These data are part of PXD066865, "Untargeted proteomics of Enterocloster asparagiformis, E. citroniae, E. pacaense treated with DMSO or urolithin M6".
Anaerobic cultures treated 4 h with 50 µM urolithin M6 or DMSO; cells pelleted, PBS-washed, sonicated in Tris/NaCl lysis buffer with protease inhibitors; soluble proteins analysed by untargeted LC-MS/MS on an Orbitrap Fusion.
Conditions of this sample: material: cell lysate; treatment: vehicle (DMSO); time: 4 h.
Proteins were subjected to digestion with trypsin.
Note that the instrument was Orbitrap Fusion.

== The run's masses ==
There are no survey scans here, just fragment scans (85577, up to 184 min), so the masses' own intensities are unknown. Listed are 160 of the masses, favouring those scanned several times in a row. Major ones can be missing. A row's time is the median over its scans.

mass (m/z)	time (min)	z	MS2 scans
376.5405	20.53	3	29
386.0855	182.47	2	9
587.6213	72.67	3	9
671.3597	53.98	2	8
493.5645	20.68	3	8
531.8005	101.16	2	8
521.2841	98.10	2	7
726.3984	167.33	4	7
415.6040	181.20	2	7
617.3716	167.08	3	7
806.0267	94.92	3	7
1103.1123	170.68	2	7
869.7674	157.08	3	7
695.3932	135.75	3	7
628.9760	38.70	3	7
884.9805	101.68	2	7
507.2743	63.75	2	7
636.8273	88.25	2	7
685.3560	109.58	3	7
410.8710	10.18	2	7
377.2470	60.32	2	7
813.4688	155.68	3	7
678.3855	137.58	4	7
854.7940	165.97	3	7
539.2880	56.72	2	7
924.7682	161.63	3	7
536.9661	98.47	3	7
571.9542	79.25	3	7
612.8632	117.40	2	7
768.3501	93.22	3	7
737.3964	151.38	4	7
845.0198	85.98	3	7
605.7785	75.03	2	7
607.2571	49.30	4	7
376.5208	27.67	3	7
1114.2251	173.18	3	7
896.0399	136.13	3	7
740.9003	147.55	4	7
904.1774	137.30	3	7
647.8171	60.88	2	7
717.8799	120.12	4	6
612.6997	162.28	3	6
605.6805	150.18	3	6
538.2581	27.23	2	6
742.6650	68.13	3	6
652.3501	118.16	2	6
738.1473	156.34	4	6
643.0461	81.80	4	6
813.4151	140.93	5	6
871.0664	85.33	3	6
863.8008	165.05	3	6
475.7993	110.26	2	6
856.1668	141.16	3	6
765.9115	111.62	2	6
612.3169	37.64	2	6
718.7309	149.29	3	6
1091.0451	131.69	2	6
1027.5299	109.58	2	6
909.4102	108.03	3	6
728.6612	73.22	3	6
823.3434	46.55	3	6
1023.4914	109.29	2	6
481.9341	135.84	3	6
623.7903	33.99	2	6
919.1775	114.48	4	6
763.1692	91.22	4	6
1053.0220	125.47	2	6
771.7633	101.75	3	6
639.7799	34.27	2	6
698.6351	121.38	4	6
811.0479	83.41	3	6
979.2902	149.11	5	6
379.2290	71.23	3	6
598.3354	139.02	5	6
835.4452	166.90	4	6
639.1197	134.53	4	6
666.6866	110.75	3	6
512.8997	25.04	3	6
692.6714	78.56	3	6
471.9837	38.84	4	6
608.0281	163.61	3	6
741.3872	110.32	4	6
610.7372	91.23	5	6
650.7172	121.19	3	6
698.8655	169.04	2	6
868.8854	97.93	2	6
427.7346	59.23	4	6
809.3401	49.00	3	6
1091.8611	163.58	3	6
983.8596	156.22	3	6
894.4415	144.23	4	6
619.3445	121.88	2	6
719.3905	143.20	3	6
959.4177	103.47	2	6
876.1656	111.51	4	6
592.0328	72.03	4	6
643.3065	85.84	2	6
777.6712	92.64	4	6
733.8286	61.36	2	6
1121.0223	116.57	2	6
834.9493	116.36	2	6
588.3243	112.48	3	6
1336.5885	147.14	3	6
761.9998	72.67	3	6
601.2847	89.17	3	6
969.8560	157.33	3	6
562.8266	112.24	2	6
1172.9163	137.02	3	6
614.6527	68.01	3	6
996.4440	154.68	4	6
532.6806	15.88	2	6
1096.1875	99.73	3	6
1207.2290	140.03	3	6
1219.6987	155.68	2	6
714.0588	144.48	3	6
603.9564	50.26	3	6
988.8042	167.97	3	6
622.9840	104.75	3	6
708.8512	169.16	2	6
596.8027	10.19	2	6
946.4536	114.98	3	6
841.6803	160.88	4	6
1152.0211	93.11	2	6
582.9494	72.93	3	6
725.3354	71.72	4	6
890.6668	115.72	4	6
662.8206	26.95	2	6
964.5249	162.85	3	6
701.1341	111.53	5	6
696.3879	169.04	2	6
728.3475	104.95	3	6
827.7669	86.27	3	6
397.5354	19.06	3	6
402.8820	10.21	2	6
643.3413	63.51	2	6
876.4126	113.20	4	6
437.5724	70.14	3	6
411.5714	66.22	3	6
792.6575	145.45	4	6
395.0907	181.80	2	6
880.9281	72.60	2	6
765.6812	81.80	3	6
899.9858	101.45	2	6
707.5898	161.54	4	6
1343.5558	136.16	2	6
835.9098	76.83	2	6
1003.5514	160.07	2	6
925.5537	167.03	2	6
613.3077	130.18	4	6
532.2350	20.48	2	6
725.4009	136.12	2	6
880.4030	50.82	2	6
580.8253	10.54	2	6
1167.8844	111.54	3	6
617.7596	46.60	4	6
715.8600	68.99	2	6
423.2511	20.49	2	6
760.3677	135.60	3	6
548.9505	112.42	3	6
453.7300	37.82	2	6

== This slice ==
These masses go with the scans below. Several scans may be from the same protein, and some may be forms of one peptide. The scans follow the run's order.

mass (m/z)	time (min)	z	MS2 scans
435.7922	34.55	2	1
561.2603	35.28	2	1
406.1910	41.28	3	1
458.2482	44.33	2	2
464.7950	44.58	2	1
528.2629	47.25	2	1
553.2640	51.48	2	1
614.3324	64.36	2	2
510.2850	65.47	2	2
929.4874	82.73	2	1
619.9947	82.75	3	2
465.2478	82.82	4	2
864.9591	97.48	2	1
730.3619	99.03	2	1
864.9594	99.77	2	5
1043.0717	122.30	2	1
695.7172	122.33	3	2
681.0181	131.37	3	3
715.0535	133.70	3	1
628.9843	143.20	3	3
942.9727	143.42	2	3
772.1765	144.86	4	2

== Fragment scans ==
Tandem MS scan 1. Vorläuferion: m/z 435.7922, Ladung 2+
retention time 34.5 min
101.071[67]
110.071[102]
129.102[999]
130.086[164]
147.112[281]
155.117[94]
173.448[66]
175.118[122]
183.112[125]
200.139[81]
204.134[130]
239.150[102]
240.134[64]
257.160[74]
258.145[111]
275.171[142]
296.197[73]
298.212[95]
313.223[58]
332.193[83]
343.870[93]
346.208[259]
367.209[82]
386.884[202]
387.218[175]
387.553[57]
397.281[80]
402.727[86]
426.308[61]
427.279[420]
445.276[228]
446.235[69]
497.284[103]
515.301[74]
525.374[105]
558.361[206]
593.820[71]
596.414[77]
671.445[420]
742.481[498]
Likeliest peptide: KALLVAQK (prob. 99%)
Protein: 4-hydroxy-3-methylbut-2-enyl diphosphate reductase (ispH, C0D1C6, [Clostridium] asparagiforme)
Peak labels:
101.071  Q immonium
129.102  y1-H2O
130.086  y1-NH3
147.112  y1
183.112  b2-NH3
200.139  b2
257.160  y2-H2O
258.145  y2-NH3
275.171  y2
296.197  b3-NH3
298.212  internal-ALL
313.223  b3
346.208  y3
397.281  internal-ALLV
426.308  b4
427.279  precursor-NH3 2+
445.276  y4
525.374  b5
558.361  y5
596.414  b6
671.445  y6
742.481  y7

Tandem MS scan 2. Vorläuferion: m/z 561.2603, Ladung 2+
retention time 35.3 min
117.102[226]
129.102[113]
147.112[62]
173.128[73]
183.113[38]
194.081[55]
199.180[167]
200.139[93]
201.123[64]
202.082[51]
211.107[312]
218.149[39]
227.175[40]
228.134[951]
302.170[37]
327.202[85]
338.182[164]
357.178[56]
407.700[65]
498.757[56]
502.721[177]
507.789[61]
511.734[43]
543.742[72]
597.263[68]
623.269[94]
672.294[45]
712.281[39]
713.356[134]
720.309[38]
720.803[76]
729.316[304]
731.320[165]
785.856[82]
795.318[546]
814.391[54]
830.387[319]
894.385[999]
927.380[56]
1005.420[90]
Likeliest peptide: VQVGDEM[+15.9949]EAK (prob. 99%)
Protein: 4-hydroxy-3-methylbut-2-enyl diphosphate reductase (ispH, C0D1C6, [Clostridium] asparagiforme)
Peak labels:
129.102  y1-H2O
147.112  y1
200.139  a2
201.123  y2-NH3
211.107  b2-NH3
218.149  y2
228.134  b2
327.202  b3
502.721  y9-H2O 2+
623.269  y5
731.320  y7-CH4SO
795.318  y7
830.387  y8-CH4SO
894.385  y8
1005.420  y9-NH3

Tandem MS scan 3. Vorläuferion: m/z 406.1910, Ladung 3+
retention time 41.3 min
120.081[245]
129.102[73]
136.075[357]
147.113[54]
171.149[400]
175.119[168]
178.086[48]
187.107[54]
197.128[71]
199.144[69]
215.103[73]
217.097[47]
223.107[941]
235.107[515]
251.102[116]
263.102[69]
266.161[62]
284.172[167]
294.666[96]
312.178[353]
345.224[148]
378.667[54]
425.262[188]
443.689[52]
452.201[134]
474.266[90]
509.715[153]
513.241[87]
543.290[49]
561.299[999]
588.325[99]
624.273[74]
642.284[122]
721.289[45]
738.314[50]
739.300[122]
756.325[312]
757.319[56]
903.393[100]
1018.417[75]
Likeliest peptide: VVDFNENDHK (prob. 99%)
Protein: 4-hydroxy-3-methylbut-2-enyl diphosphate reductase (ispH, C0D1C6, [Clostridium] asparagiforme)
Peak labels:
120.081  F immonium
129.102  y1-H2O
147.113  y1
171.149  a2
199.144  b2
266.161  y2-H2O
284.172  y2
378.667  y6 2+
443.689  y7-NH3 2+
452.201  y7 2+
509.715  y8 2+
513.241  y4
624.273  y5-H2O
642.284  y5
738.314  y6-H2O
739.300  y6-NH3
756.325  y6
903.393  y7
1018.417  y8

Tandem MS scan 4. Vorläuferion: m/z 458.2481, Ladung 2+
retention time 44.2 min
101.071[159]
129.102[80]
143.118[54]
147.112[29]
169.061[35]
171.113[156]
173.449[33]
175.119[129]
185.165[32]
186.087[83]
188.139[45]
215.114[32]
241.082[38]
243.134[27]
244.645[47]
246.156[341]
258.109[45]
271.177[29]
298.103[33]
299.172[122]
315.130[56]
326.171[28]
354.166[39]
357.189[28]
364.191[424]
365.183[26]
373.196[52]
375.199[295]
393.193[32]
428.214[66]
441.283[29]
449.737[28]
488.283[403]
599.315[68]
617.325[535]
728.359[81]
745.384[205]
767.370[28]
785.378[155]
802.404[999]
Likeliest peptide: IGQEIEAR (prob. 99%)
Protein: 4-hydroxy-3-methylbut-2-enyl diphosphate reductase (ispH, C0D1C6, [Clostridium] asparagiforme)
Peak labels:
101.071  Q immonium
143.118  a2
171.113  b2
175.119  y1
186.087  internal-GQ
243.134  internal-EI
244.645  y4 2+
246.156  y2
258.109  internal-QE
271.177  a3
299.172  b3
315.130  internal-GQE
357.189  y3-H2O
364.191  y6-H2O 2+
373.196  y6 2+
375.199  y3
393.193  y7-NH3 2+
428.214  b4
449.737  precursor-NH3 2+
488.283  y4
599.315  y5-H2O
617.325  y5
728.359  y6-NH3
745.384  y6
785.378  y7-NH3
802.404  y7

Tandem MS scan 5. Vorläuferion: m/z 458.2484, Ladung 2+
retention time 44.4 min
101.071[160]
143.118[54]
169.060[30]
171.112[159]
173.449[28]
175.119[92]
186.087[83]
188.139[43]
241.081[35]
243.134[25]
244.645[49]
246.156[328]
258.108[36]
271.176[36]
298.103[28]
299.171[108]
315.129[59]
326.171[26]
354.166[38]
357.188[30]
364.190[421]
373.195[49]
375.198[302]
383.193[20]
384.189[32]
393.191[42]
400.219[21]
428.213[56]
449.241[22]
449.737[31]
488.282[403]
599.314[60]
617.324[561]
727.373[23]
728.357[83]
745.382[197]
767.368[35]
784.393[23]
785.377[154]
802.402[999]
Same precursor as scan 4 and at about the same time. Recurring here: scan 4's y2, y3, y4, y4 2+, y5, y6, y6 2+ and y7.
Likeliest peptide: IGQEIEAR (prob. 99%)
Protein: 4-hydroxy-3-methylbut-2-enyl diphosphate reductase (ispH, C0D1C6, [Clostridium] asparagiforme)
Peak labels:
101.071  Q immonium
143.118  a2
171.112  b2
175.119  y1
186.087  internal-GQ
243.134  internal-EI
244.645  y4 2+
246.156  y2
258.108  internal-QE
271.176  a3
299.171  b3
315.129  internal-GQE
357.188  y3-H2O
364.190  y6-H2O 2+
373.195  y6 2+
375.198  y3
393.191  y7-NH3 2+
400.219  a4
428.213  b4
449.241  precursor-H2O 2+
449.737  precursor-NH3 2+
488.282  y4
599.314  y5-H2O
617.324  y5
727.373  y6-H2O
728.357  y6-NH3
745.382  y6
784.393  y7-H2O
785.377  y7-NH3
802.402  y7

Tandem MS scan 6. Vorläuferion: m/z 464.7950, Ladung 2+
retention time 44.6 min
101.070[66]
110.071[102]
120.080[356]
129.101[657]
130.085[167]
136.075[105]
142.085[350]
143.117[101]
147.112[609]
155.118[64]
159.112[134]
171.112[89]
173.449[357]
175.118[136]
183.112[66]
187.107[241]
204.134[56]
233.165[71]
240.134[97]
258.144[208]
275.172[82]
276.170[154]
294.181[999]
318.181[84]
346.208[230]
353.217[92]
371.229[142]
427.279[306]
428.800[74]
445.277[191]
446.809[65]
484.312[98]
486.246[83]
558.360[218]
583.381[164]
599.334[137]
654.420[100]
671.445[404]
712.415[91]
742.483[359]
Relative to scan 1, this peptide measures about 58.01 Da heavier. Shared peaks include scan 1's y1, y2, y3, y4, y5, y6 and y7. Shifted by that mass: scan 1's b2 to 258.144, b3 to 371.229, b4 to 484.312, b5 to 583.381, b6 to 654.420.
Likeliest peptide: K[+58.0055]ALLVAQK (prob. 75%); anything else (prob. 25%)
Protein: 4-hydroxy-3-methylbut-2-enyl diphosphate reductase (ispH, C0D1C6, [Clostridium] asparagiforme), if the peptide is right
Peak labels:
101.070  Q immonium
129.101  y1-H2O
130.085  y1-NH3
143.117  internal-VA-CO
147.112  y1
159.112  a1
171.112  internal-VA
240.134  b2-H2O
258.144  b2
275.172  y2
346.208  y3
353.217  b3-H2O
371.229  b3
445.277  y4
484.312  b4
558.360  y5
583.381  b5
654.420  b6
671.445  y6
742.483  y7

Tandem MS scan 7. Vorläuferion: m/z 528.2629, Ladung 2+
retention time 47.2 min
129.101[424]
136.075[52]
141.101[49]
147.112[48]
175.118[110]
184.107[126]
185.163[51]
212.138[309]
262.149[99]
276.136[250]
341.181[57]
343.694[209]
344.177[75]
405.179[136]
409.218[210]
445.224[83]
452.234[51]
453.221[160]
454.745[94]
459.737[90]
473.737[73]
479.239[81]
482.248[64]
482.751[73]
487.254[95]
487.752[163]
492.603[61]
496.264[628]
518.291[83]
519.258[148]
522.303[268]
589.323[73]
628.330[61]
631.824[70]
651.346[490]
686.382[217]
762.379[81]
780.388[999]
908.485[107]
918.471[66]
Likeliest peptide: M[+15.9949]KEELFSR (prob. 99%)
Protein: 4-hydroxy-3-methylbut-2-enyl diphosphate reductase (ispH, C0D1C6, [Clostridium] asparagiforme)
Peak labels:
175.118  y1
212.138  b2-CH4SO
262.149  y2
276.136  b2
341.181  b3-CH4SO
405.179  b3
409.218  y3
454.745  y7 2+
496.264  precursor-CH4SO 2+
519.258  precursor-H2O 2+
522.303  y4
651.346  y5
762.379  y6-H2O
780.388  y6
908.485  y7

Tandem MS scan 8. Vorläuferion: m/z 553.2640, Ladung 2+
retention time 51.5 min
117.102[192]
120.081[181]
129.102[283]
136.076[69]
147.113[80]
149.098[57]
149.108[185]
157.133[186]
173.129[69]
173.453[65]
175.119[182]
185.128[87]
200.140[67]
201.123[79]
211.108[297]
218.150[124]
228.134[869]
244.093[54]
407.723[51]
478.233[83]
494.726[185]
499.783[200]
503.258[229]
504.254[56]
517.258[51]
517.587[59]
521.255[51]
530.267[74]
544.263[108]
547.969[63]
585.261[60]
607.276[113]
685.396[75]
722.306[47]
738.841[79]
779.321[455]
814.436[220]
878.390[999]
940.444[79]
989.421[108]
Against scan 2, this peptide measures about 15.99 Da lighter. Recurring here: that scan's b2, y1 and y2. Moved by the same mass: that scan's y5 to 607.276, y7 to 779.321, y8 to 878.390.
Likeliest peptide: VQVGDEMEAK (prob. 99%)
Protein: 4-hydroxy-3-methylbut-2-enyl diphosphate reductase (ispH, C0D1C6, [Clostridium] asparagiforme)
Peak labels:
129.102  y1-H2O
147.113  y1
200.140  a2
201.123  y2-NH3
211.108  b2-NH3
218.150  y2
228.134  b2
478.233  y4
494.726  y9-H2O 2+
544.263  precursor-H2O 2+
607.276  y5
722.306  y6
779.321  y7
878.390  y8
989.421  y9-NH3

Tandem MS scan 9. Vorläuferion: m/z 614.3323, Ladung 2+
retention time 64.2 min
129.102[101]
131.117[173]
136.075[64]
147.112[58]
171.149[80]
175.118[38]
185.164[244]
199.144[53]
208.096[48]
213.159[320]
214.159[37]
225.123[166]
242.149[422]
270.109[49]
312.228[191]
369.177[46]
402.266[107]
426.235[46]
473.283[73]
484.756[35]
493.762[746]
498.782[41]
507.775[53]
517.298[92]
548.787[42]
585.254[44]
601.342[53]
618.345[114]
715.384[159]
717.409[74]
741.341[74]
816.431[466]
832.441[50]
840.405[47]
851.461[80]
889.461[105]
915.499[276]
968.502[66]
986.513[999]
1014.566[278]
Likeliest peptide: IQPGDVTDGVVK (prob. 99%)
Protein: 4-hydroxy-3-methylbut-2-enyl diphosphate reductase (ispH, C0D1C6, [Clostridium] asparagiforme)
Peak labels:
129.102  y1-H2O
147.112  y1
171.149  internal-VV-CO
199.144  internal-VV
225.123  b2-NH3
242.149  b2
270.109  internal-PGD
369.177  internal-PGDV
402.266  y4
484.756  y10-H2O 2+
493.762  y10 2+
517.298  y5
548.787  y11-H2O 2+
585.254  internal-PGDVTD
618.345  y6
717.409  y7
832.441  y8
889.461  y9
968.502  y10-H2O
986.513  y10
Probably co-isolated: LVVVTNQAGVAR/2 at m/z 613.86, with y1 175.118, b2 213.159, b3 312.228, y5 473.283, y6 601.342, y7 715.384, y8 816.431, y9 915.499, y10 1014.566

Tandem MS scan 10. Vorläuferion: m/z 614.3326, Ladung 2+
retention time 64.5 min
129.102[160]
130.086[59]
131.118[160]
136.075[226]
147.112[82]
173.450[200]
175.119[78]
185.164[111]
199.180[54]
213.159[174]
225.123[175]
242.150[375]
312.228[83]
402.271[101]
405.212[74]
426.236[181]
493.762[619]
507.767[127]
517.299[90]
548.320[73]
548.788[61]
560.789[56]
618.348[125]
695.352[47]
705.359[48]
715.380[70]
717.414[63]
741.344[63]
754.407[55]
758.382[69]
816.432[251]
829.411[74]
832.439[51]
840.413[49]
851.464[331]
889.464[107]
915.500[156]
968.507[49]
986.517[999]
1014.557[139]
The same precursor as scan 9 and at about the same time. The peaks in common include scan 9's y4, y5, y6, y7, y8, y9, y10 and y10 2+.
Likeliest peptide: IQPGDVTDGVVK (prob. 99%)
Protein: 4-hydroxy-3-methylbut-2-enyl diphosphate reductase (ispH, C0D1C6, [Clostridium] asparagiforme)
Peak labels:
129.102  y1-H2O
130.086  y1-NH3
147.112  y1
225.123  b2-NH3
242.150  b2
402.271  y4
493.762  y10 2+
517.299  y5
548.788  y11-H2O 2+
618.348  y6
717.414  y7
832.439  y8
889.464  y9
968.507  y10-H2O
986.517  y10
Probably co-isolated: LVVVTNQAGVAR/2 at m/z 613.86, with y1 175.119, b2 213.159, b3 312.228, y7 715.380, y8 816.432, y9 915.500

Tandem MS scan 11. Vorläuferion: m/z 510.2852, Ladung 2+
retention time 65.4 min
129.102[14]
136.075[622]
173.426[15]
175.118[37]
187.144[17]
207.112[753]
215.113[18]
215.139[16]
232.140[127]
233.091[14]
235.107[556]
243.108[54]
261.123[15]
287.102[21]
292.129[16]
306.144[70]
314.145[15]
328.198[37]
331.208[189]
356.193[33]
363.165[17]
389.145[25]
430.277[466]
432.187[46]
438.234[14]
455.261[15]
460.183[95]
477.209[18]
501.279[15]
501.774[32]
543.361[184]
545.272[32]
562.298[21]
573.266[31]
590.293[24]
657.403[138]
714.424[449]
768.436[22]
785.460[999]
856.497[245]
Likeliest peptide: YAAGNIVVGR (prob. 99%)
Protein: 4-hydroxy-3-methylbut-2-enyl diphosphate reductase (ispH, C0D1C6, [Clostridium] asparagiforme)
Peak labels:
136.075  Y immonium
175.118  y1
207.112  a2
215.113  y2-NH3
232.140  y2
235.107  b2
243.108  internal-AGN
306.144  b3
314.145  internal-AAGN
331.208  y3
356.193  internal-AGNI
363.165  b4
430.277  y4
460.183  b5-NH3
477.209  b5
501.279  precursor-H2O 2+
501.774  precursor-NH3 2+
543.361  y5
562.298  a6
573.266  b6-NH3
590.293  b6
657.403  y6
714.424  y7
768.436  y8-NH3
785.460  y8
856.497  y9

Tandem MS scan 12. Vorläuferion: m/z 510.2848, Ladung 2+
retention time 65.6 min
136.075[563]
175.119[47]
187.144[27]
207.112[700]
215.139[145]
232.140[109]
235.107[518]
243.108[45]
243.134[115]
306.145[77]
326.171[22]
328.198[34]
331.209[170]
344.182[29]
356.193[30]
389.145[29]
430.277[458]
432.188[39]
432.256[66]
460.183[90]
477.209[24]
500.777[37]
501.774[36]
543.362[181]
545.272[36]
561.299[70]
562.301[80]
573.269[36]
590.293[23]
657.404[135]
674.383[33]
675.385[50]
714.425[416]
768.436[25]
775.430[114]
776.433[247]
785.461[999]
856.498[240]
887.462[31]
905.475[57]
The same precursor as scan 11 and at about the same time. Shared peaks include scan 11's y2, y3, y4, y5, y6, y7, y8 and y9.
Likeliest peptide: YAAGNIVVGR (prob. 99%)
Protein: 4-hydroxy-3-methylbut-2-enyl diphosphate reductase (ispH, C0D1C6, [Clostridium] asparagiforme)
Peak labels:
136.075  Y immonium
175.119  y1
207.112  a2
232.140  y2
235.107  b2
243.108  internal-AGN
306.145  b3
331.209  y3
356.193  internal-AGNI
430.277  y4
460.183  b5-NH3
477.209  b5
501.774  precursor-NH3 2+
543.362  y5
562.301  a6
573.269  b6-NH3
590.293  b6
657.404  y6
714.425  y7
768.436  y8-NH3
785.461  y8
856.498  y9

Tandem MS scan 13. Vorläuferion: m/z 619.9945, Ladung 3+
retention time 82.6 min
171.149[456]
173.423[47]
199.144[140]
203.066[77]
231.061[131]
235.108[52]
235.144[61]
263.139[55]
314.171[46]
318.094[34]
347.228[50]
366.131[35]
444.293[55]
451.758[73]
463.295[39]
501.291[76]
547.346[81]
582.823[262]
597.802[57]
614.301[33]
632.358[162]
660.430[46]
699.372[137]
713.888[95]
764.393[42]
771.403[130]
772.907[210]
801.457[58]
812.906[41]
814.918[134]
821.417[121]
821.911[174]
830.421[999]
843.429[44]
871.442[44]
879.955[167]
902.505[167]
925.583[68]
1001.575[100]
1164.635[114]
Compared with scan 3, this peptide measures about 641.41 Da heavier. Shared peaks include scan 3's b2. Moved by the same mass, divided by the ion's charge: scan 3's y2 to 925.583 (y8 here), y6 2+ to 699.372 (y12 2+ here), y7 2+ to 772.907 (y13 2+ here), y8 2+ to 830.421 (y14 2+ here).
Likeliest peptide: VVDFNENDHKISLSIK (prob. 99%)
Protein: 4-hydroxy-3-methylbut-2-enyl diphosphate reductase (ispH, C0D1C6, [Clostridium] asparagiforme)
Peak labels:
171.149  a2
199.144  b2
314.171  b3
347.228  y3
463.295  y8 2+
547.346  y5
660.430  y6
699.372  y12 2+
764.393  y13-NH3 2+
772.907  y13 2+
821.417  y14-H2O 2+
821.911  y14-NH3 2+
830.421  y14 2+
871.442  y15-NH3 2+
879.955  y15 2+
925.583  y8

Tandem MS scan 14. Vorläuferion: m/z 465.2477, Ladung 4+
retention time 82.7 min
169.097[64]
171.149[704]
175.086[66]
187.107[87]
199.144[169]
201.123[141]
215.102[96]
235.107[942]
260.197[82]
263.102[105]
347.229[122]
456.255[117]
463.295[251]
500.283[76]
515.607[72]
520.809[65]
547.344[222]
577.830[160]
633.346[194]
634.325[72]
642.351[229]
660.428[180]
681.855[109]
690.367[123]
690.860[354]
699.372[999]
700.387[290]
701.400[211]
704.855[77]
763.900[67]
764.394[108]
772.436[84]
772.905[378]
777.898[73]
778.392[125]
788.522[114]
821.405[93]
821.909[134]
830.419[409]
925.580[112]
Same neutral mass as scan 13, in a different charge state and at about the same time. The peaks in common include scan 13's y3, y5, y6, y8, y8 2+, y12 2+, y13 2+ and y14 2+.
Likeliest peptide: VVDFNENDHKISLSIK (prob. 99%)
Protein: 4-hydroxy-3-methylbut-2-enyl diphosphate reductase (ispH, C0D1C6, [Clostridium] asparagiforme)
Peak labels:
171.149  a2
187.107  internal-VD-CO
199.144  b2
201.123  internal-IS
215.102  internal-VD
235.107  internal-DF-CO
260.197  y2
263.102  internal-DF
347.229  y3
463.295  y8 2+
515.607  y13 3+
520.809  y9 2+
547.344  y5
577.830  y10 2+
633.346  y11-H2O 2+
642.351  y11 2+
660.428  y6
690.367  y12-H2O 2+
690.860  y12-NH3 2+
699.372  y12 2+
763.900  y13-H2O 2+
764.394  y13-NH3 2+
772.905  y13 2+
788.522  y7
821.909  y14-NH3 2+
830.419  y14 2+
925.580  y8

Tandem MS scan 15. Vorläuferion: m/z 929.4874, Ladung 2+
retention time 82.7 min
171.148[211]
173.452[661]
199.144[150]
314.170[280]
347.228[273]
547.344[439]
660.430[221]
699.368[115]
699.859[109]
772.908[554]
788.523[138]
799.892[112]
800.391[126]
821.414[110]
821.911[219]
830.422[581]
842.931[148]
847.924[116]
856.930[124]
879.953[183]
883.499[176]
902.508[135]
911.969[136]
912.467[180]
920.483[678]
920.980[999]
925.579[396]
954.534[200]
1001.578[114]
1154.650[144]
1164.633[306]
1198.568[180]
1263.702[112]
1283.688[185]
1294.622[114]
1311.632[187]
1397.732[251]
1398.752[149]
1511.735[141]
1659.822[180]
The same neutral mass as scan 13, at another charge and at about the same time. Shared peaks include scan 13's y3, y5, y6, y8, y12 2+, y13 2+, y14 2+ and y15 2+.
Likeliest peptide: VVDFNENDHKISLSIK (prob. 99%)
Protein: 4-hydroxy-3-methylbut-2-enyl diphosphate reductase (ispH, C0D1C6, [Clostridium] asparagiforme)
Peak labels:
171.148  a2
199.144  b2
314.170  b3
347.228  y3
547.344  y5
660.430  y6
699.368  y12 2+
772.908  y13 2+
788.523  y7
799.892  b14 2+
800.391  b14 2+ 13C
821.414  y14-H2O 2+
821.911  y14-NH3 2+
830.422  y14 2+
847.924  b15-NH3 2+
879.953  y15 2+
920.483  precursor-H2O 2+
920.980  precursor-NH3 2+
925.579  y8
1154.650  y10
1283.688  y11
1311.632  b11
1397.732  y12
1511.735  b13
1659.822  y14

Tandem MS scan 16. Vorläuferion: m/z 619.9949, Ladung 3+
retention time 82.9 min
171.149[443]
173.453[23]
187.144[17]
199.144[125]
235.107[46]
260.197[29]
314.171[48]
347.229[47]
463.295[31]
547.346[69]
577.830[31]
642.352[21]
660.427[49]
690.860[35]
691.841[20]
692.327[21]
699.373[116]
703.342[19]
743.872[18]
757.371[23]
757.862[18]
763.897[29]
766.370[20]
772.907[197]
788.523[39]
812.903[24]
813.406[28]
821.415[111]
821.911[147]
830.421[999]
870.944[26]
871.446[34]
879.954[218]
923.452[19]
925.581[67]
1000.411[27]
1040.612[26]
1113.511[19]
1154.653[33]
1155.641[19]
The same neutral mass as scan 14, in a different charge state and at about the same time. Recurring here: that scan's y7, y8, y8 2+, y10 2+, y11 2+, y12 2+, y13 2+ and y14 2+.
Likeliest peptide: VVDFNENDHKISLSIK (prob. 99%)
Protein: 4-hydroxy-3-methylbut-2-enyl diphosphate reductase (ispH, C0D1C6, [Clostridium] asparagiforme)
Peak labels:
171.149  a2
199.144  b2
260.197  y2
314.171  b3
347.229  y3
463.295  y8 2+
547.346  y5
577.830  y10 2+
642.352  y11 2+
660.427  y6
690.860  y12-NH3 2+
699.373  y12 2+
763.897  y13-H2O 2+
772.907  y13 2+
788.523  y7
821.415  y14-H2O 2+
821.911  y14-NH3 2+
830.421  y14 2+
870.944  y15-H2O 2+
871.446  y15-NH3 2+
879.954  y15 2+
925.581  y8
1040.612  y9
1154.653  y10

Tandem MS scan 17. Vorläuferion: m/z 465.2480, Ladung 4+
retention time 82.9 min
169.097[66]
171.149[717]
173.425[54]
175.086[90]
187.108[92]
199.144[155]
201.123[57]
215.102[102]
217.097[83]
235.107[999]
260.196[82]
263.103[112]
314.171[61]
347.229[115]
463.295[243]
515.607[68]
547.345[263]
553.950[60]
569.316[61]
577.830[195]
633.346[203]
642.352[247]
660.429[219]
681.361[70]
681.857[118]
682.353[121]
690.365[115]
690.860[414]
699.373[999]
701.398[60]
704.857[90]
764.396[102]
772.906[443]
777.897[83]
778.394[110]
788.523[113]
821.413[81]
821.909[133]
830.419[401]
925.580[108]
The same neutral mass as scan 16, in a different charge state and at about the same time. Recurring here: scan 16's y7, y8, y8 2+, y10 2+, y11 2+, y12 2+, y13 2+ and y14 2+.
Likeliest peptide: VVDFNENDHKISLSIK (prob. 99%)
Protein: 4-hydroxy-3-methylbut-2-enyl diphosphate reductase (ispH, C0D1C6, [Clostridium] asparagiforme)
Peak labels:
171.149  a2
187.108  internal-VD-CO
199.144  b2
201.123  internal-IS
215.102  internal-VD
235.107  internal-DF-CO
260.196  y2
263.103  internal-DF
314.171  b3
347.229  y3
463.295  y8 2+
515.607  y13 3+
547.345  y5
553.950  y14 3+
569.316  y10-NH3 2+
577.830  y10 2+
633.346  y11-H2O 2+
642.352  y11 2+
660.429  y6
690.365  y12-H2O 2+
690.860  y12-NH3 2+
699.373  y12 2+
764.396  y13-NH3 2+
772.906  y13 2+
788.523  y7
821.413  y14-H2O 2+
821.909  y14-NH3 2+
830.419  y14 2+
925.580  y8

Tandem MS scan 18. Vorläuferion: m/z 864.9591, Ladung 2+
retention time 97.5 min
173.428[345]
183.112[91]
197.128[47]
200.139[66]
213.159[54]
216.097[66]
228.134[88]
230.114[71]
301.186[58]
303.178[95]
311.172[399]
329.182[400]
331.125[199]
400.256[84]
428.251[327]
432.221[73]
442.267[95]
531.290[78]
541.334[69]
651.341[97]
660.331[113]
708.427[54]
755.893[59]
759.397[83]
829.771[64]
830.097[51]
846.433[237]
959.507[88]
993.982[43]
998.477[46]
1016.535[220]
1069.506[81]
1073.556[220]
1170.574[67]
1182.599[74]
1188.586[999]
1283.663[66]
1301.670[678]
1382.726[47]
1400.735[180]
Likeliest peptide: VTQVLDGGLSVEVEGAR (prob. 99%)
Protein: 4-hydroxy-3-methylbut-2-enyl diphosphate reductase (ispH, C0D1C6, [Clostridium] asparagiforme)
Peak labels:
183.112  b2-H2O
200.139  internal-QV-CO
213.159  internal-VL
228.134  internal-QV
230.114  internal-TQ
301.186  a3
303.178  y3
311.172  b3-H2O
329.182  b3
400.256  a4
428.251  b4
432.221  y4
442.267  internal-TQVL
531.290  y5
541.334  b5
651.341  y13 2+
660.331  y6
755.893  y15-H2O 2+
759.397  y7
846.433  y8
959.507  y9
1016.535  y10
1073.556  y11
1170.574  y12-H2O
1188.586  y12
1283.663  y13-H2O
1301.670  y13
1382.726  y14-H2O
1400.735  y14

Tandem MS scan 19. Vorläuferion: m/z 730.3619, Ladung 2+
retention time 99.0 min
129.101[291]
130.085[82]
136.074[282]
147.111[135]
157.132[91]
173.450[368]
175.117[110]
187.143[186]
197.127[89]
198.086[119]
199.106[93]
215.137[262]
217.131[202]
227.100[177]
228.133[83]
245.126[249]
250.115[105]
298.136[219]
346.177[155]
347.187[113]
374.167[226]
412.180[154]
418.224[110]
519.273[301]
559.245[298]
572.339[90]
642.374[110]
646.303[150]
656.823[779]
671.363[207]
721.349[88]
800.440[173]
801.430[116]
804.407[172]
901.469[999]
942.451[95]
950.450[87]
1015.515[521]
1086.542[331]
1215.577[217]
Likeliest peptide: FPEANPWVTAAEK (prob. 99%)
Protein: 4-hydroxy-3-methylbut-2-enyl diphosphate reductase (ispH, C0D1C6, [Clostridium] asparagiforme)
Peak labels:
129.101  y1-H2O
130.085  y1-NH3
147.111  y1
199.106  internal-PE-CO
217.131  a2
227.100  internal-PE
245.126  b2
298.136  internal-PEA
346.177  a3
347.187  y3
374.167  b3
412.180  internal-PEAN
418.224  y4
519.273  y5
559.245  b5
656.823  y12 2+
721.349  precursor-H2O 2+
804.407  y7
901.469  y8
1015.515  y9
1086.542  y10
1215.577  y11

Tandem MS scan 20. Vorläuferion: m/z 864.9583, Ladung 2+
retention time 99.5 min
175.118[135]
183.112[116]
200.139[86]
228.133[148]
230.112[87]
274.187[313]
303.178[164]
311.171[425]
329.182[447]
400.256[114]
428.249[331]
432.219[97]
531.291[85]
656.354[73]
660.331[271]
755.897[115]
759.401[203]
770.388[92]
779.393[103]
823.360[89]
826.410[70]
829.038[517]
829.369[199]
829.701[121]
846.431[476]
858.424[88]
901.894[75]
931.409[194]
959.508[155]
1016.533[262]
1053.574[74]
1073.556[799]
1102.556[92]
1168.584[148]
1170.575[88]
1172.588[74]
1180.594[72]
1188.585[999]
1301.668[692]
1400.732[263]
Same precursor as scan 18, but 2 min later. The peaks in common include that scan's y7, y8, y9, y10, y11, y12, y13 and y14.
Likeliest peptide: VTQVLDGGLSVEVEGAR (prob. 99%)
Protein: 4-hydroxy-3-methylbut-2-enyl diphosphate reductase (ispH, C0D1C6, [Clostridium] asparagiforme)
Peak labels:
175.118  y1
183.112  b2-H2O
200.139  internal-QV-CO
228.133  internal-QV
230.112  internal-TQ
303.178  y3
311.171  b3-H2O
329.182  b3
400.256  a4
428.249  b4
432.219  y4
531.291  y5
656.354  b6
660.331  y6
755.897  y15-H2O 2+
759.401  y7
846.431  y8
959.508  y9
1016.533  y10
1073.556  y11
1170.575  y12-H2O
1188.585  y12
1301.668  y13
1400.732  y14

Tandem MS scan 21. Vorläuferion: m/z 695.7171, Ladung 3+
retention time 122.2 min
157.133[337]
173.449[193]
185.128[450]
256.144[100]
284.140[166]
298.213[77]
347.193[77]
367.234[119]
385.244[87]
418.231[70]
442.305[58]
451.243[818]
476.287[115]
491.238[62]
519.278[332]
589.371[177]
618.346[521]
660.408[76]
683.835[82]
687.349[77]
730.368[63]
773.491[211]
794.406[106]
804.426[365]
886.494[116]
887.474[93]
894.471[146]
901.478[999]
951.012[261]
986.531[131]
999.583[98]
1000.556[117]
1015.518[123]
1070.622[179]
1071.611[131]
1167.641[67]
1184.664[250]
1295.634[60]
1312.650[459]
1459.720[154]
Against scan 19, the neutral mass is about 625.42 Da heavier. Recurring here: that scan's y3, y4, y5, y7, y8 and y9. Moved by the same mass: scan 19's b3 to 999.583 (b9 here), b5 to 1184.664 (b11 here).
Likeliest peptide: IALSLKFPEANPWVTAAEK (prob. 99%)
Protein: 4-hydroxy-3-methylbut-2-enyl diphosphate reductase (ispH, C0D1C6, [Clostridium] asparagiforme)
Peak labels:
157.133  a2
185.128  b2
256.144  internal-PW-CO
284.140  internal-PW
298.213  b3
347.193  y3
367.234  b4-H2O
385.244  b4
418.231  y4
442.305  internal-LSLK
451.243  y8 2+
476.287  internal-SLKF
519.278  y5
618.346  y6
730.368  y13 2+
773.491  b7
794.406  y14 2+
804.426  y7
894.471  y16 2+
901.478  y8
951.012  y17 2+
986.531  y18 2+
999.583  b9
1015.518  y9
1070.622  b10
1167.641  b11-NH3
1184.664  b11
1295.634  y12-NH3
1312.650  y12
1459.720  y13

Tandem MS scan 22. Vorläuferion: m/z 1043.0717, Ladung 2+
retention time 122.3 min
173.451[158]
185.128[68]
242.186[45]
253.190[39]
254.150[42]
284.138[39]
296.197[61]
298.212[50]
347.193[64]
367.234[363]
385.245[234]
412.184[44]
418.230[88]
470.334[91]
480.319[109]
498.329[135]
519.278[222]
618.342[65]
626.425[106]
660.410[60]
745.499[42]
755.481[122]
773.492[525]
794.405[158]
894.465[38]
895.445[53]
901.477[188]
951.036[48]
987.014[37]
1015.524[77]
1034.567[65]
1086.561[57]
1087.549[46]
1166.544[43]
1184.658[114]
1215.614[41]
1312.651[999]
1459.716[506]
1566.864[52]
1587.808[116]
Same neutral mass as scan 21, at another charge and at about the same time. Recurring here: that scan's y5, y6, y8, y9, y12, y13, y14 2+ and y16 2+.
Likeliest peptide: IALSLKFPEANPWVTAAEK (prob. 99%)
Protein: 4-hydroxy-3-methylbut-2-enyl diphosphate reductase (ispH, C0D1C6, [Clostridium] asparagiforme)
Peak labels:
185.128  b2
242.186  internal-LK
284.138  internal-PW
298.212  b3
347.193  y3
367.234  b4-H2O
385.245  b4
412.184  internal-PEAN
418.230  y4
470.334  a5
480.319  b5-H2O
498.329  b5
519.278  y5
618.342  y6
626.425  b6
745.499  a7
755.481  b7-H2O
773.492  b7
794.405  y14 2+
894.465  y16 2+
901.477  y8
1015.524  y9
1034.567  precursor-NH3 2+
1086.561  y10
1184.658  b11
1215.614  y11
1312.651  y12
1459.716  y13
1566.864  b14
1587.808  y14

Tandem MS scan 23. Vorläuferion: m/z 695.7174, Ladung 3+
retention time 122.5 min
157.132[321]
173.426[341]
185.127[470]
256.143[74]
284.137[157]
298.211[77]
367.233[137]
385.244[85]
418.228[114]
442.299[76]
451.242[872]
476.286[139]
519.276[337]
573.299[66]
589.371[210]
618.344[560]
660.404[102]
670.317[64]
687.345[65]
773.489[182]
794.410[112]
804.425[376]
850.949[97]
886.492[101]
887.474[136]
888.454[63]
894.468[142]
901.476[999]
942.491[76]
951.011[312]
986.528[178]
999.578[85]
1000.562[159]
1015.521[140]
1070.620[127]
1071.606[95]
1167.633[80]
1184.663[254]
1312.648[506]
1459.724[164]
Same precursor as scan 21 and at about the same time. The peaks in common include scan 21's y8 2+, y9, y12, y13, y14 2+, y16 2+, y17 2+ and y18 2+.
Likeliest peptide: IALSLKFPEANPWVTAAEK (prob. 99%)
Protein: 4-hydroxy-3-methylbut-2-enyl diphosphate reductase (ispH, C0D1C6, [Clostridium] asparagiforme)
Peak labels:
157.132  a2
185.127  b2
256.143  internal-PW-CO
284.137  internal-PW
298.211  b3
367.233  b4-H2O
385.244  b4
418.228  y4
442.299  internal-LSLK
451.242  y8 2+
476.286  internal-SLKF
519.276  y5
618.344  y6
773.489  b7
794.410  y14 2+
804.425  y7
850.949  y15 2+
894.468  y16 2+
901.476  y8
942.491  y17-NH3 2+
951.011  y17 2+
986.528  y18 2+
999.578  b9
1015.521  y9
1070.620  b10
1167.633  b11-NH3
1184.663  b11
1312.648  y12
1459.724  y13

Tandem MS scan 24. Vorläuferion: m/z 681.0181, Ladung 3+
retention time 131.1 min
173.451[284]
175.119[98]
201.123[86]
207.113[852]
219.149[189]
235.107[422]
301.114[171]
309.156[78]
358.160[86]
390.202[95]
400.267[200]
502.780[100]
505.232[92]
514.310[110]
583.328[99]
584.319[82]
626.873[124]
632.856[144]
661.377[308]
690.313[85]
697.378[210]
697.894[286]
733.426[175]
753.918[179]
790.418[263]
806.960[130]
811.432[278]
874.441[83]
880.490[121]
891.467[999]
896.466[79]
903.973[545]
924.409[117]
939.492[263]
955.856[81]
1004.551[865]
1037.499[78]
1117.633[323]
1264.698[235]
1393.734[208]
Likeliest peptide: YAGQDIEFIITEFNPKR (prob. 99%)
Protein: 4-hydroxy-3-methylbut-2-enyl diphosphate reductase (ispH, C0D1C6, [Clostridium] asparagiforme)
Peak labels:
175.119  y1
207.113  a2
235.107  b2
301.114  internal-GQD
358.160  internal-DIE
390.202  internal-IEF
400.267  y3
502.780  y8 2+
505.232  internal-DIEF
514.310  y4
632.856  y10 2+
661.377  y5
697.378  y11 2+
753.918  y12 2+
790.418  y6
811.432  y13 2+
874.441  y7-NH3
891.467  y7
903.973  y15 2+
924.409  b8
939.492  y16 2+
1004.551  y8
1037.499  b9
1117.633  y9
1264.698  y10
1393.734  y11

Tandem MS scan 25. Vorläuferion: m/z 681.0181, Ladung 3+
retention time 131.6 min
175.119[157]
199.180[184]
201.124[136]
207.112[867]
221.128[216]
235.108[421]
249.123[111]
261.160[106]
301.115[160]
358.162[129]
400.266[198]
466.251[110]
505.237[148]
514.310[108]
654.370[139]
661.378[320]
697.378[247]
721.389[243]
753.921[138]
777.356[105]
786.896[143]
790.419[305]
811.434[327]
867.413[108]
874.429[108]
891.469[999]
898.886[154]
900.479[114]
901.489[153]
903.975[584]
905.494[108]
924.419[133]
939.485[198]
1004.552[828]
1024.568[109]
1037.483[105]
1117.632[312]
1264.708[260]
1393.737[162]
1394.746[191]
Same precursor as scan 24. Recurring here: that scan's y9, y10, y11, y11 2+, y12 2+, y13 2+, y15 2+ and y16 2+.
Likeliest peptide: YAGQDIEFIITEFNPKR (prob. 99%)
Protein: 4-hydroxy-3-methylbut-2-enyl diphosphate reductase (ispH, C0D1C6, [Clostridium] asparagiforme)
Peak labels:
175.119  y1
207.112  a2
235.108  b2
261.160  internal-FI
301.115  internal-GQD
358.162  internal-DIE
400.266  y3
514.310  y4
661.378  y5
697.378  y11 2+
753.921  y12 2+
790.419  y6
811.434  y13 2+
891.469  y7
903.975  y15 2+
924.419  b8
939.485  y16 2+
1004.552  y8
1037.483  b9
1117.632  y9
1264.708  y10
1393.737  y11
1394.746  y11 13C

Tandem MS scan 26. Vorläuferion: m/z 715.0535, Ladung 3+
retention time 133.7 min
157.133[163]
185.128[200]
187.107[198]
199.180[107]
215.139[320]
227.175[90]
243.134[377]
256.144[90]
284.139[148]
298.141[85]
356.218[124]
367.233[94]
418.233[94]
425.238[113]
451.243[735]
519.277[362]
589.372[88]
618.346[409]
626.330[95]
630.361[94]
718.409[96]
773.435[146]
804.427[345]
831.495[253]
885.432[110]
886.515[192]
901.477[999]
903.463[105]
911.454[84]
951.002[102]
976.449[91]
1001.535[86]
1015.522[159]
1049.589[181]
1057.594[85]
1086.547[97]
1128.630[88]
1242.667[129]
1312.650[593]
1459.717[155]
Likeliest peptide: no peptide assigned

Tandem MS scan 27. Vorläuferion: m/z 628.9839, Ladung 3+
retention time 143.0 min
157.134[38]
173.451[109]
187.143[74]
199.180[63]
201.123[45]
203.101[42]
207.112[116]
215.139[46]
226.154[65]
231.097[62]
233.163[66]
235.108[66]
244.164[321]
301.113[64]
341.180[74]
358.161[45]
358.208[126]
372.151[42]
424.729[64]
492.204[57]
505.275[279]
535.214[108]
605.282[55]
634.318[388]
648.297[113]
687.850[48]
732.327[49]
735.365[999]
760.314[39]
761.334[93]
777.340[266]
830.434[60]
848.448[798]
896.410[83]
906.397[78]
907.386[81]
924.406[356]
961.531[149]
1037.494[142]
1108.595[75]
Against scan 24, the neutral mass is about 156.10 Da lighter. The peaks in common include scan 24's b2, b8 and b9. Shifted by that mass: that scan's y3 to 244.164 (y2 here), y4 to 358.208 (y3 here), y5 to 505.275 (y4 here), y6 to 634.318 (y5 here), y7 to 735.365 (y6 here).
Likeliest peptide: YAGQDIEFIITEFNPK (prob. 99%)
Protein: 4-hydroxy-3-methylbut-2-enyl diphosphate reductase (ispH, C0D1C6, [Clostridium] asparagiforme)
Peak labels:
187.143  internal-IT-CO
203.101  internal-TE-CO
207.112  a2
215.139  internal-IT
226.154  y2-H2O
231.097  internal-TE
235.108  b2
244.164  y2
301.113  internal-GQD
341.180  y3-NH3
358.161  internal-DIE
358.208  y3
372.151  internal-AGQD
424.729  y7 2+
492.204  internal-TEFN
505.275  y4
535.214  b5
634.318  y5
648.297  b6
735.365  y6
760.314  b7-NH3
777.340  b7
830.434  y7-H2O
848.448  y7
896.410  a8
906.397  b8-H2O
907.386  b8-NH3
924.406  b8
961.531  y8
1037.494  b9
1108.595  y9

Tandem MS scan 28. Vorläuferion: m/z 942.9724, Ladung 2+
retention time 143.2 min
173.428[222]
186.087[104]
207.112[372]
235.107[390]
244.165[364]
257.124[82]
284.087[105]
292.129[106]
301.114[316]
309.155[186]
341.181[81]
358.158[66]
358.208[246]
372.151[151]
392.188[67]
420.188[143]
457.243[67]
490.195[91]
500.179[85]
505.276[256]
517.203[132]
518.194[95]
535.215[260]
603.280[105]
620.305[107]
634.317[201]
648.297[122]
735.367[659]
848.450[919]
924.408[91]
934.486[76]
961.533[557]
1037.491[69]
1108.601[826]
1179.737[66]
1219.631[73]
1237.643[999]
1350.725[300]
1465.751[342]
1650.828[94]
The same neutral mass as scan 27, at another charge and at about the same time. The peaks in common include scan 27's y2, y3, y4, y5, y6, y7, y8 and y9.
Likeliest peptide: YAGQDIEFIITEFNPK (prob. 99%)
Protein: 4-hydroxy-3-methylbut-2-enyl diphosphate reductase (ispH, C0D1C6, [Clostridium] asparagiforme)
Peak labels:
186.087  internal-GQ
207.112  a2
235.107  b2
244.165  y2
257.124  internal-AGQ
292.129  b3
301.114  internal-GQD
341.181  y3-NH3
358.158  internal-DIE
358.208  y3
372.151  internal-AGQD
420.188  b4
505.276  y4
517.203  b5-H2O
535.215  b5
620.305  a6
634.317  y5
648.297  b6
735.367  y6
848.450  y7
924.408  b8
961.533  y8
1037.491  b9
1108.601  y9
1219.631  y10-H2O
1237.643  y10
1350.725  y11
1465.751  y12
1650.828  y14

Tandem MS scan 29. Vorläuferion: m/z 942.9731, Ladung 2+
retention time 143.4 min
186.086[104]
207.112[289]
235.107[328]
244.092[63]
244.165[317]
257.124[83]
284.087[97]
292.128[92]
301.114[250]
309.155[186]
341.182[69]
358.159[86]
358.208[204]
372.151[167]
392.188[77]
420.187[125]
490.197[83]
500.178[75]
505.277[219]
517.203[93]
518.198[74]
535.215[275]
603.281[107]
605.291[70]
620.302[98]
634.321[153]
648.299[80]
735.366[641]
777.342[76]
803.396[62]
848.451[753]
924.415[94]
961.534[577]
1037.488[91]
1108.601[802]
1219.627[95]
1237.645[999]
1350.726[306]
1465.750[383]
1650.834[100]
Same precursor as scan 28 and at about the same time. The peaks in common include scan 28's y6, y7, y8, y9, y10, y11, y12 and y14.
Likeliest peptide: YAGQDIEFIITEFNPK (prob. 99%)
Protein: 4-hydroxy-3-methylbut-2-enyl diphosphate reductase (ispH, C0D1C6, [Clostridium] asparagiforme)
Peak labels:
186.086  internal-GQ
207.112  a2
235.107  b2
244.092  internal-QD
244.165  y2
257.124  internal-AGQ
292.128  b3
301.114  internal-GQD
341.182  y3-NH3
358.159  internal-DIE
358.208  y3
372.151  internal-AGQD
420.187  b4
505.277  y4
517.203  b5-H2O
535.215  b5
620.302  a6
634.321  y5
648.299  b6
735.366  y6
777.342  b7
848.451  y7
924.415  b8
961.534  y8
1037.488  b9
1108.601  y9
1219.627  y10-H2O
1237.645  y10
1350.726  y11
1465.750  y12
1650.834  y14

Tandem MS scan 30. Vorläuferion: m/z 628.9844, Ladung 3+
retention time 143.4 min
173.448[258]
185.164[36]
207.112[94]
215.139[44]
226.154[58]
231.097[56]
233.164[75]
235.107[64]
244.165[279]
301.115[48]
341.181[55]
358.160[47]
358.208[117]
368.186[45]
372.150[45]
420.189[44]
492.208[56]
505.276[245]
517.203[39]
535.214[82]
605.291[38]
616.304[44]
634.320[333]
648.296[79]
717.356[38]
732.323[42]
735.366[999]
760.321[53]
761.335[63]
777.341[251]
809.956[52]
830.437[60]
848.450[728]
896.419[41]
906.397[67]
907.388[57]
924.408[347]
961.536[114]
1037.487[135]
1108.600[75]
The same neutral mass as scan 29, in a different charge state and at about the same time. Recurring here: that scan's y2, y3, y4, y5, y6, y7, y8 and y9.
Likeliest peptide: YAGQDIEFIITEFNPK (prob. 99%)
Protein: 4-hydroxy-3-methylbut-2-enyl diphosphate reductase (ispH, C0D1C6, [Clostridium] asparagiforme)
Peak labels:
207.112  a2
215.139  internal-IT
226.154  y2-H2O
231.097  internal-TE
235.107  b2
244.165  y2
301.115  internal-GQD
341.181  y3-NH3
358.160  internal-DIE
358.208  y3
368.186  y6 2+
372.150  internal-AGQD
420.189  b4
492.208  internal-TEFN
505.276  y4
517.203  b5-H2O
535.214  b5
616.304  y5-H2O
634.320  y5
648.296  b6
717.356  y6-H2O
735.366  y6
760.321  b7-NH3
777.341  b7
830.437  y7-H2O
848.450  y7
906.397  b8-H2O
907.388  b8-NH3
924.408  b8
961.536  y8
1037.487  b9
1108.600  y9

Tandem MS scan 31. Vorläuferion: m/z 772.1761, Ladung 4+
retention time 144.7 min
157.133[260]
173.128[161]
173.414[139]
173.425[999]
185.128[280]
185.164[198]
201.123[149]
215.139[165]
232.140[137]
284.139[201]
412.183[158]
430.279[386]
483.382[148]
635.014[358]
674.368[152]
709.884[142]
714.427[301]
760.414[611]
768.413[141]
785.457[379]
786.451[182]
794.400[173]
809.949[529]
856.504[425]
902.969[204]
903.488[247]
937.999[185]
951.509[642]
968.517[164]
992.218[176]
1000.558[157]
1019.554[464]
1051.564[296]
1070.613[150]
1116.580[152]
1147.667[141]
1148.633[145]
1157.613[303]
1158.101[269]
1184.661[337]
Compared with scan 23, the neutral mass is about 1000.54 Da heavier. Recurring here: that scan's b2, b10 and b11. Moved by the same mass, divided by the ion's charge: scan 23's y8 2+ to 951.509 (y18 2+ here).
Likeliest peptide: IALSLKFPEANPWVTAAEKYAAGNIVVGR (prob. 99%)
Protein: 4-hydroxy-3-methylbut-2-enyl diphosphate reductase (ispH, C0D1C6, [Clostridium] asparagiforme)
Peak labels:
157.133  a2
173.128  internal-LS-CO
185.128  b2
201.123  internal-LS
232.140  y2
284.139  internal-PW
412.183  internal-PEAN
430.279  y4
674.368  y13 2+
709.884  y14 2+
714.427  y7
760.414  y15 2+
785.457  y8
809.949  y16 2+
856.504  y9
951.509  y18 2+
1019.554  y10
1070.613  b10
1147.667  y11
1184.661  b11

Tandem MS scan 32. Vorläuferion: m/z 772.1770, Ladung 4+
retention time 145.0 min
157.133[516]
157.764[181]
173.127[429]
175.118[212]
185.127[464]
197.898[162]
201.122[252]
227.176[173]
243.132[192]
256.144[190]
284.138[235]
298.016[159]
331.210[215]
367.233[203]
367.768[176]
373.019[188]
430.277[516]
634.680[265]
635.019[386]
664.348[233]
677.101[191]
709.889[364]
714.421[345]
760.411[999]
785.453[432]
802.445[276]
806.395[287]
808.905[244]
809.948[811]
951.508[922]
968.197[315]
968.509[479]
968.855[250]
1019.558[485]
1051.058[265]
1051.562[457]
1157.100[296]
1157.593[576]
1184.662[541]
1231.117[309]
The same precursor as scan 31 and at about the same time. Recurring here: that scan's y4, y7, y8, y10, y14 2+, y15 2+, y16 2+ and y18 2+.
Likeliest peptide: IALSLKFPEANPWVTAAEKYAAGNIVVGR (prob. 90%)
Protein: 4-hydroxy-3-methylbut-2-enyl diphosphate reductase (ispH, C0D1C6, [Clostridium] asparagiforme)
Peak labels:
157.133  a2
173.127  internal-LS-CO
175.118  y1
185.127  b2
201.122  internal-LS
256.144  internal-PW-CO
284.138  internal-PW
331.210  y3
367.233  b4-H2O
430.277  y4
634.680  y18 3+
635.019  y18 3+ 13C
709.889  y14 2+
714.421  y7
760.411  y15 2+
785.453  y8
809.948  y16 2+
951.508  y18 2+
1019.558  y10
1157.100  y22 2+
1157.593  y22 2+ 13C
1184.662  b11

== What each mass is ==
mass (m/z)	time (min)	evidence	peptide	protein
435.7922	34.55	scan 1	KALLVAQK	ispH
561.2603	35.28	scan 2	VQVGDEM[+15.9949]EAK	ispH
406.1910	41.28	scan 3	VVDFNENDHK	ispH
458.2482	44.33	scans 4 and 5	IGQEIEAR	ispH
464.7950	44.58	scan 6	K[+58.0055]ALLVAQK (uncertain)	ispH, if the peptide is right
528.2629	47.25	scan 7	M[+15.9949]KEELFSR	ispH
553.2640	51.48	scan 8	VQVGDEMEAK	ispH
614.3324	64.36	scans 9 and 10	IQPGDVTDGVVK	ispH
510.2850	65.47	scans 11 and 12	YAAGNIVVGR	ispH
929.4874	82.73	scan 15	VVDFNENDHKISLSIK	ispH
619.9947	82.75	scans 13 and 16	VVDFNENDHKISLSIK	ispH
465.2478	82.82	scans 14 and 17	VVDFNENDHKISLSIK	ispH
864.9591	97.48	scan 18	VTQVLDGGLSVEVEGAR	ispH
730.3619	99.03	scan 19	FPEANPWVTAAEK	ispH
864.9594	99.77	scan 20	VTQVLDGGLSVEVEGAR	ispH
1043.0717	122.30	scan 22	IALSLKFPEANPWVTAAEK	ispH
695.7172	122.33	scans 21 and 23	IALSLKFPEANPWVTAAEK	ispH
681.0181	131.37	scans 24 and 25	YAGQDIEFIITEFNPKR	ispH
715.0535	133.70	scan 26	unknown	-
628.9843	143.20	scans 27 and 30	YAGQDIEFIITEFNPK	ispH
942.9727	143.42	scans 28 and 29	YAGQDIEFIITEFNPK	ispH
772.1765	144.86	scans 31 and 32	IALSLKFPEANPWVTAAEKYAAGNIVVGR	ispH

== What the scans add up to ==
- Scans 1, 2, 3, 4, 5, 7, 8, 9, 10, 11, 12, 13, 14, 15, 16, 17, 18, 19, 20, 21, 22, 23, 24, 25, 27, 28, 29, 30, 31 and 32: 14 peptides of 4-hydroxy-3-methylbut-2-enyl diphosphate reductase (ispH, C0D1C6, [Clostridium] asparagiforme). These scans cover residues 355-364, 405-421, 440-456, 464-471, 474-493, 546-574 and 614-637 of its 660 residues. Scan 6 may belong here too.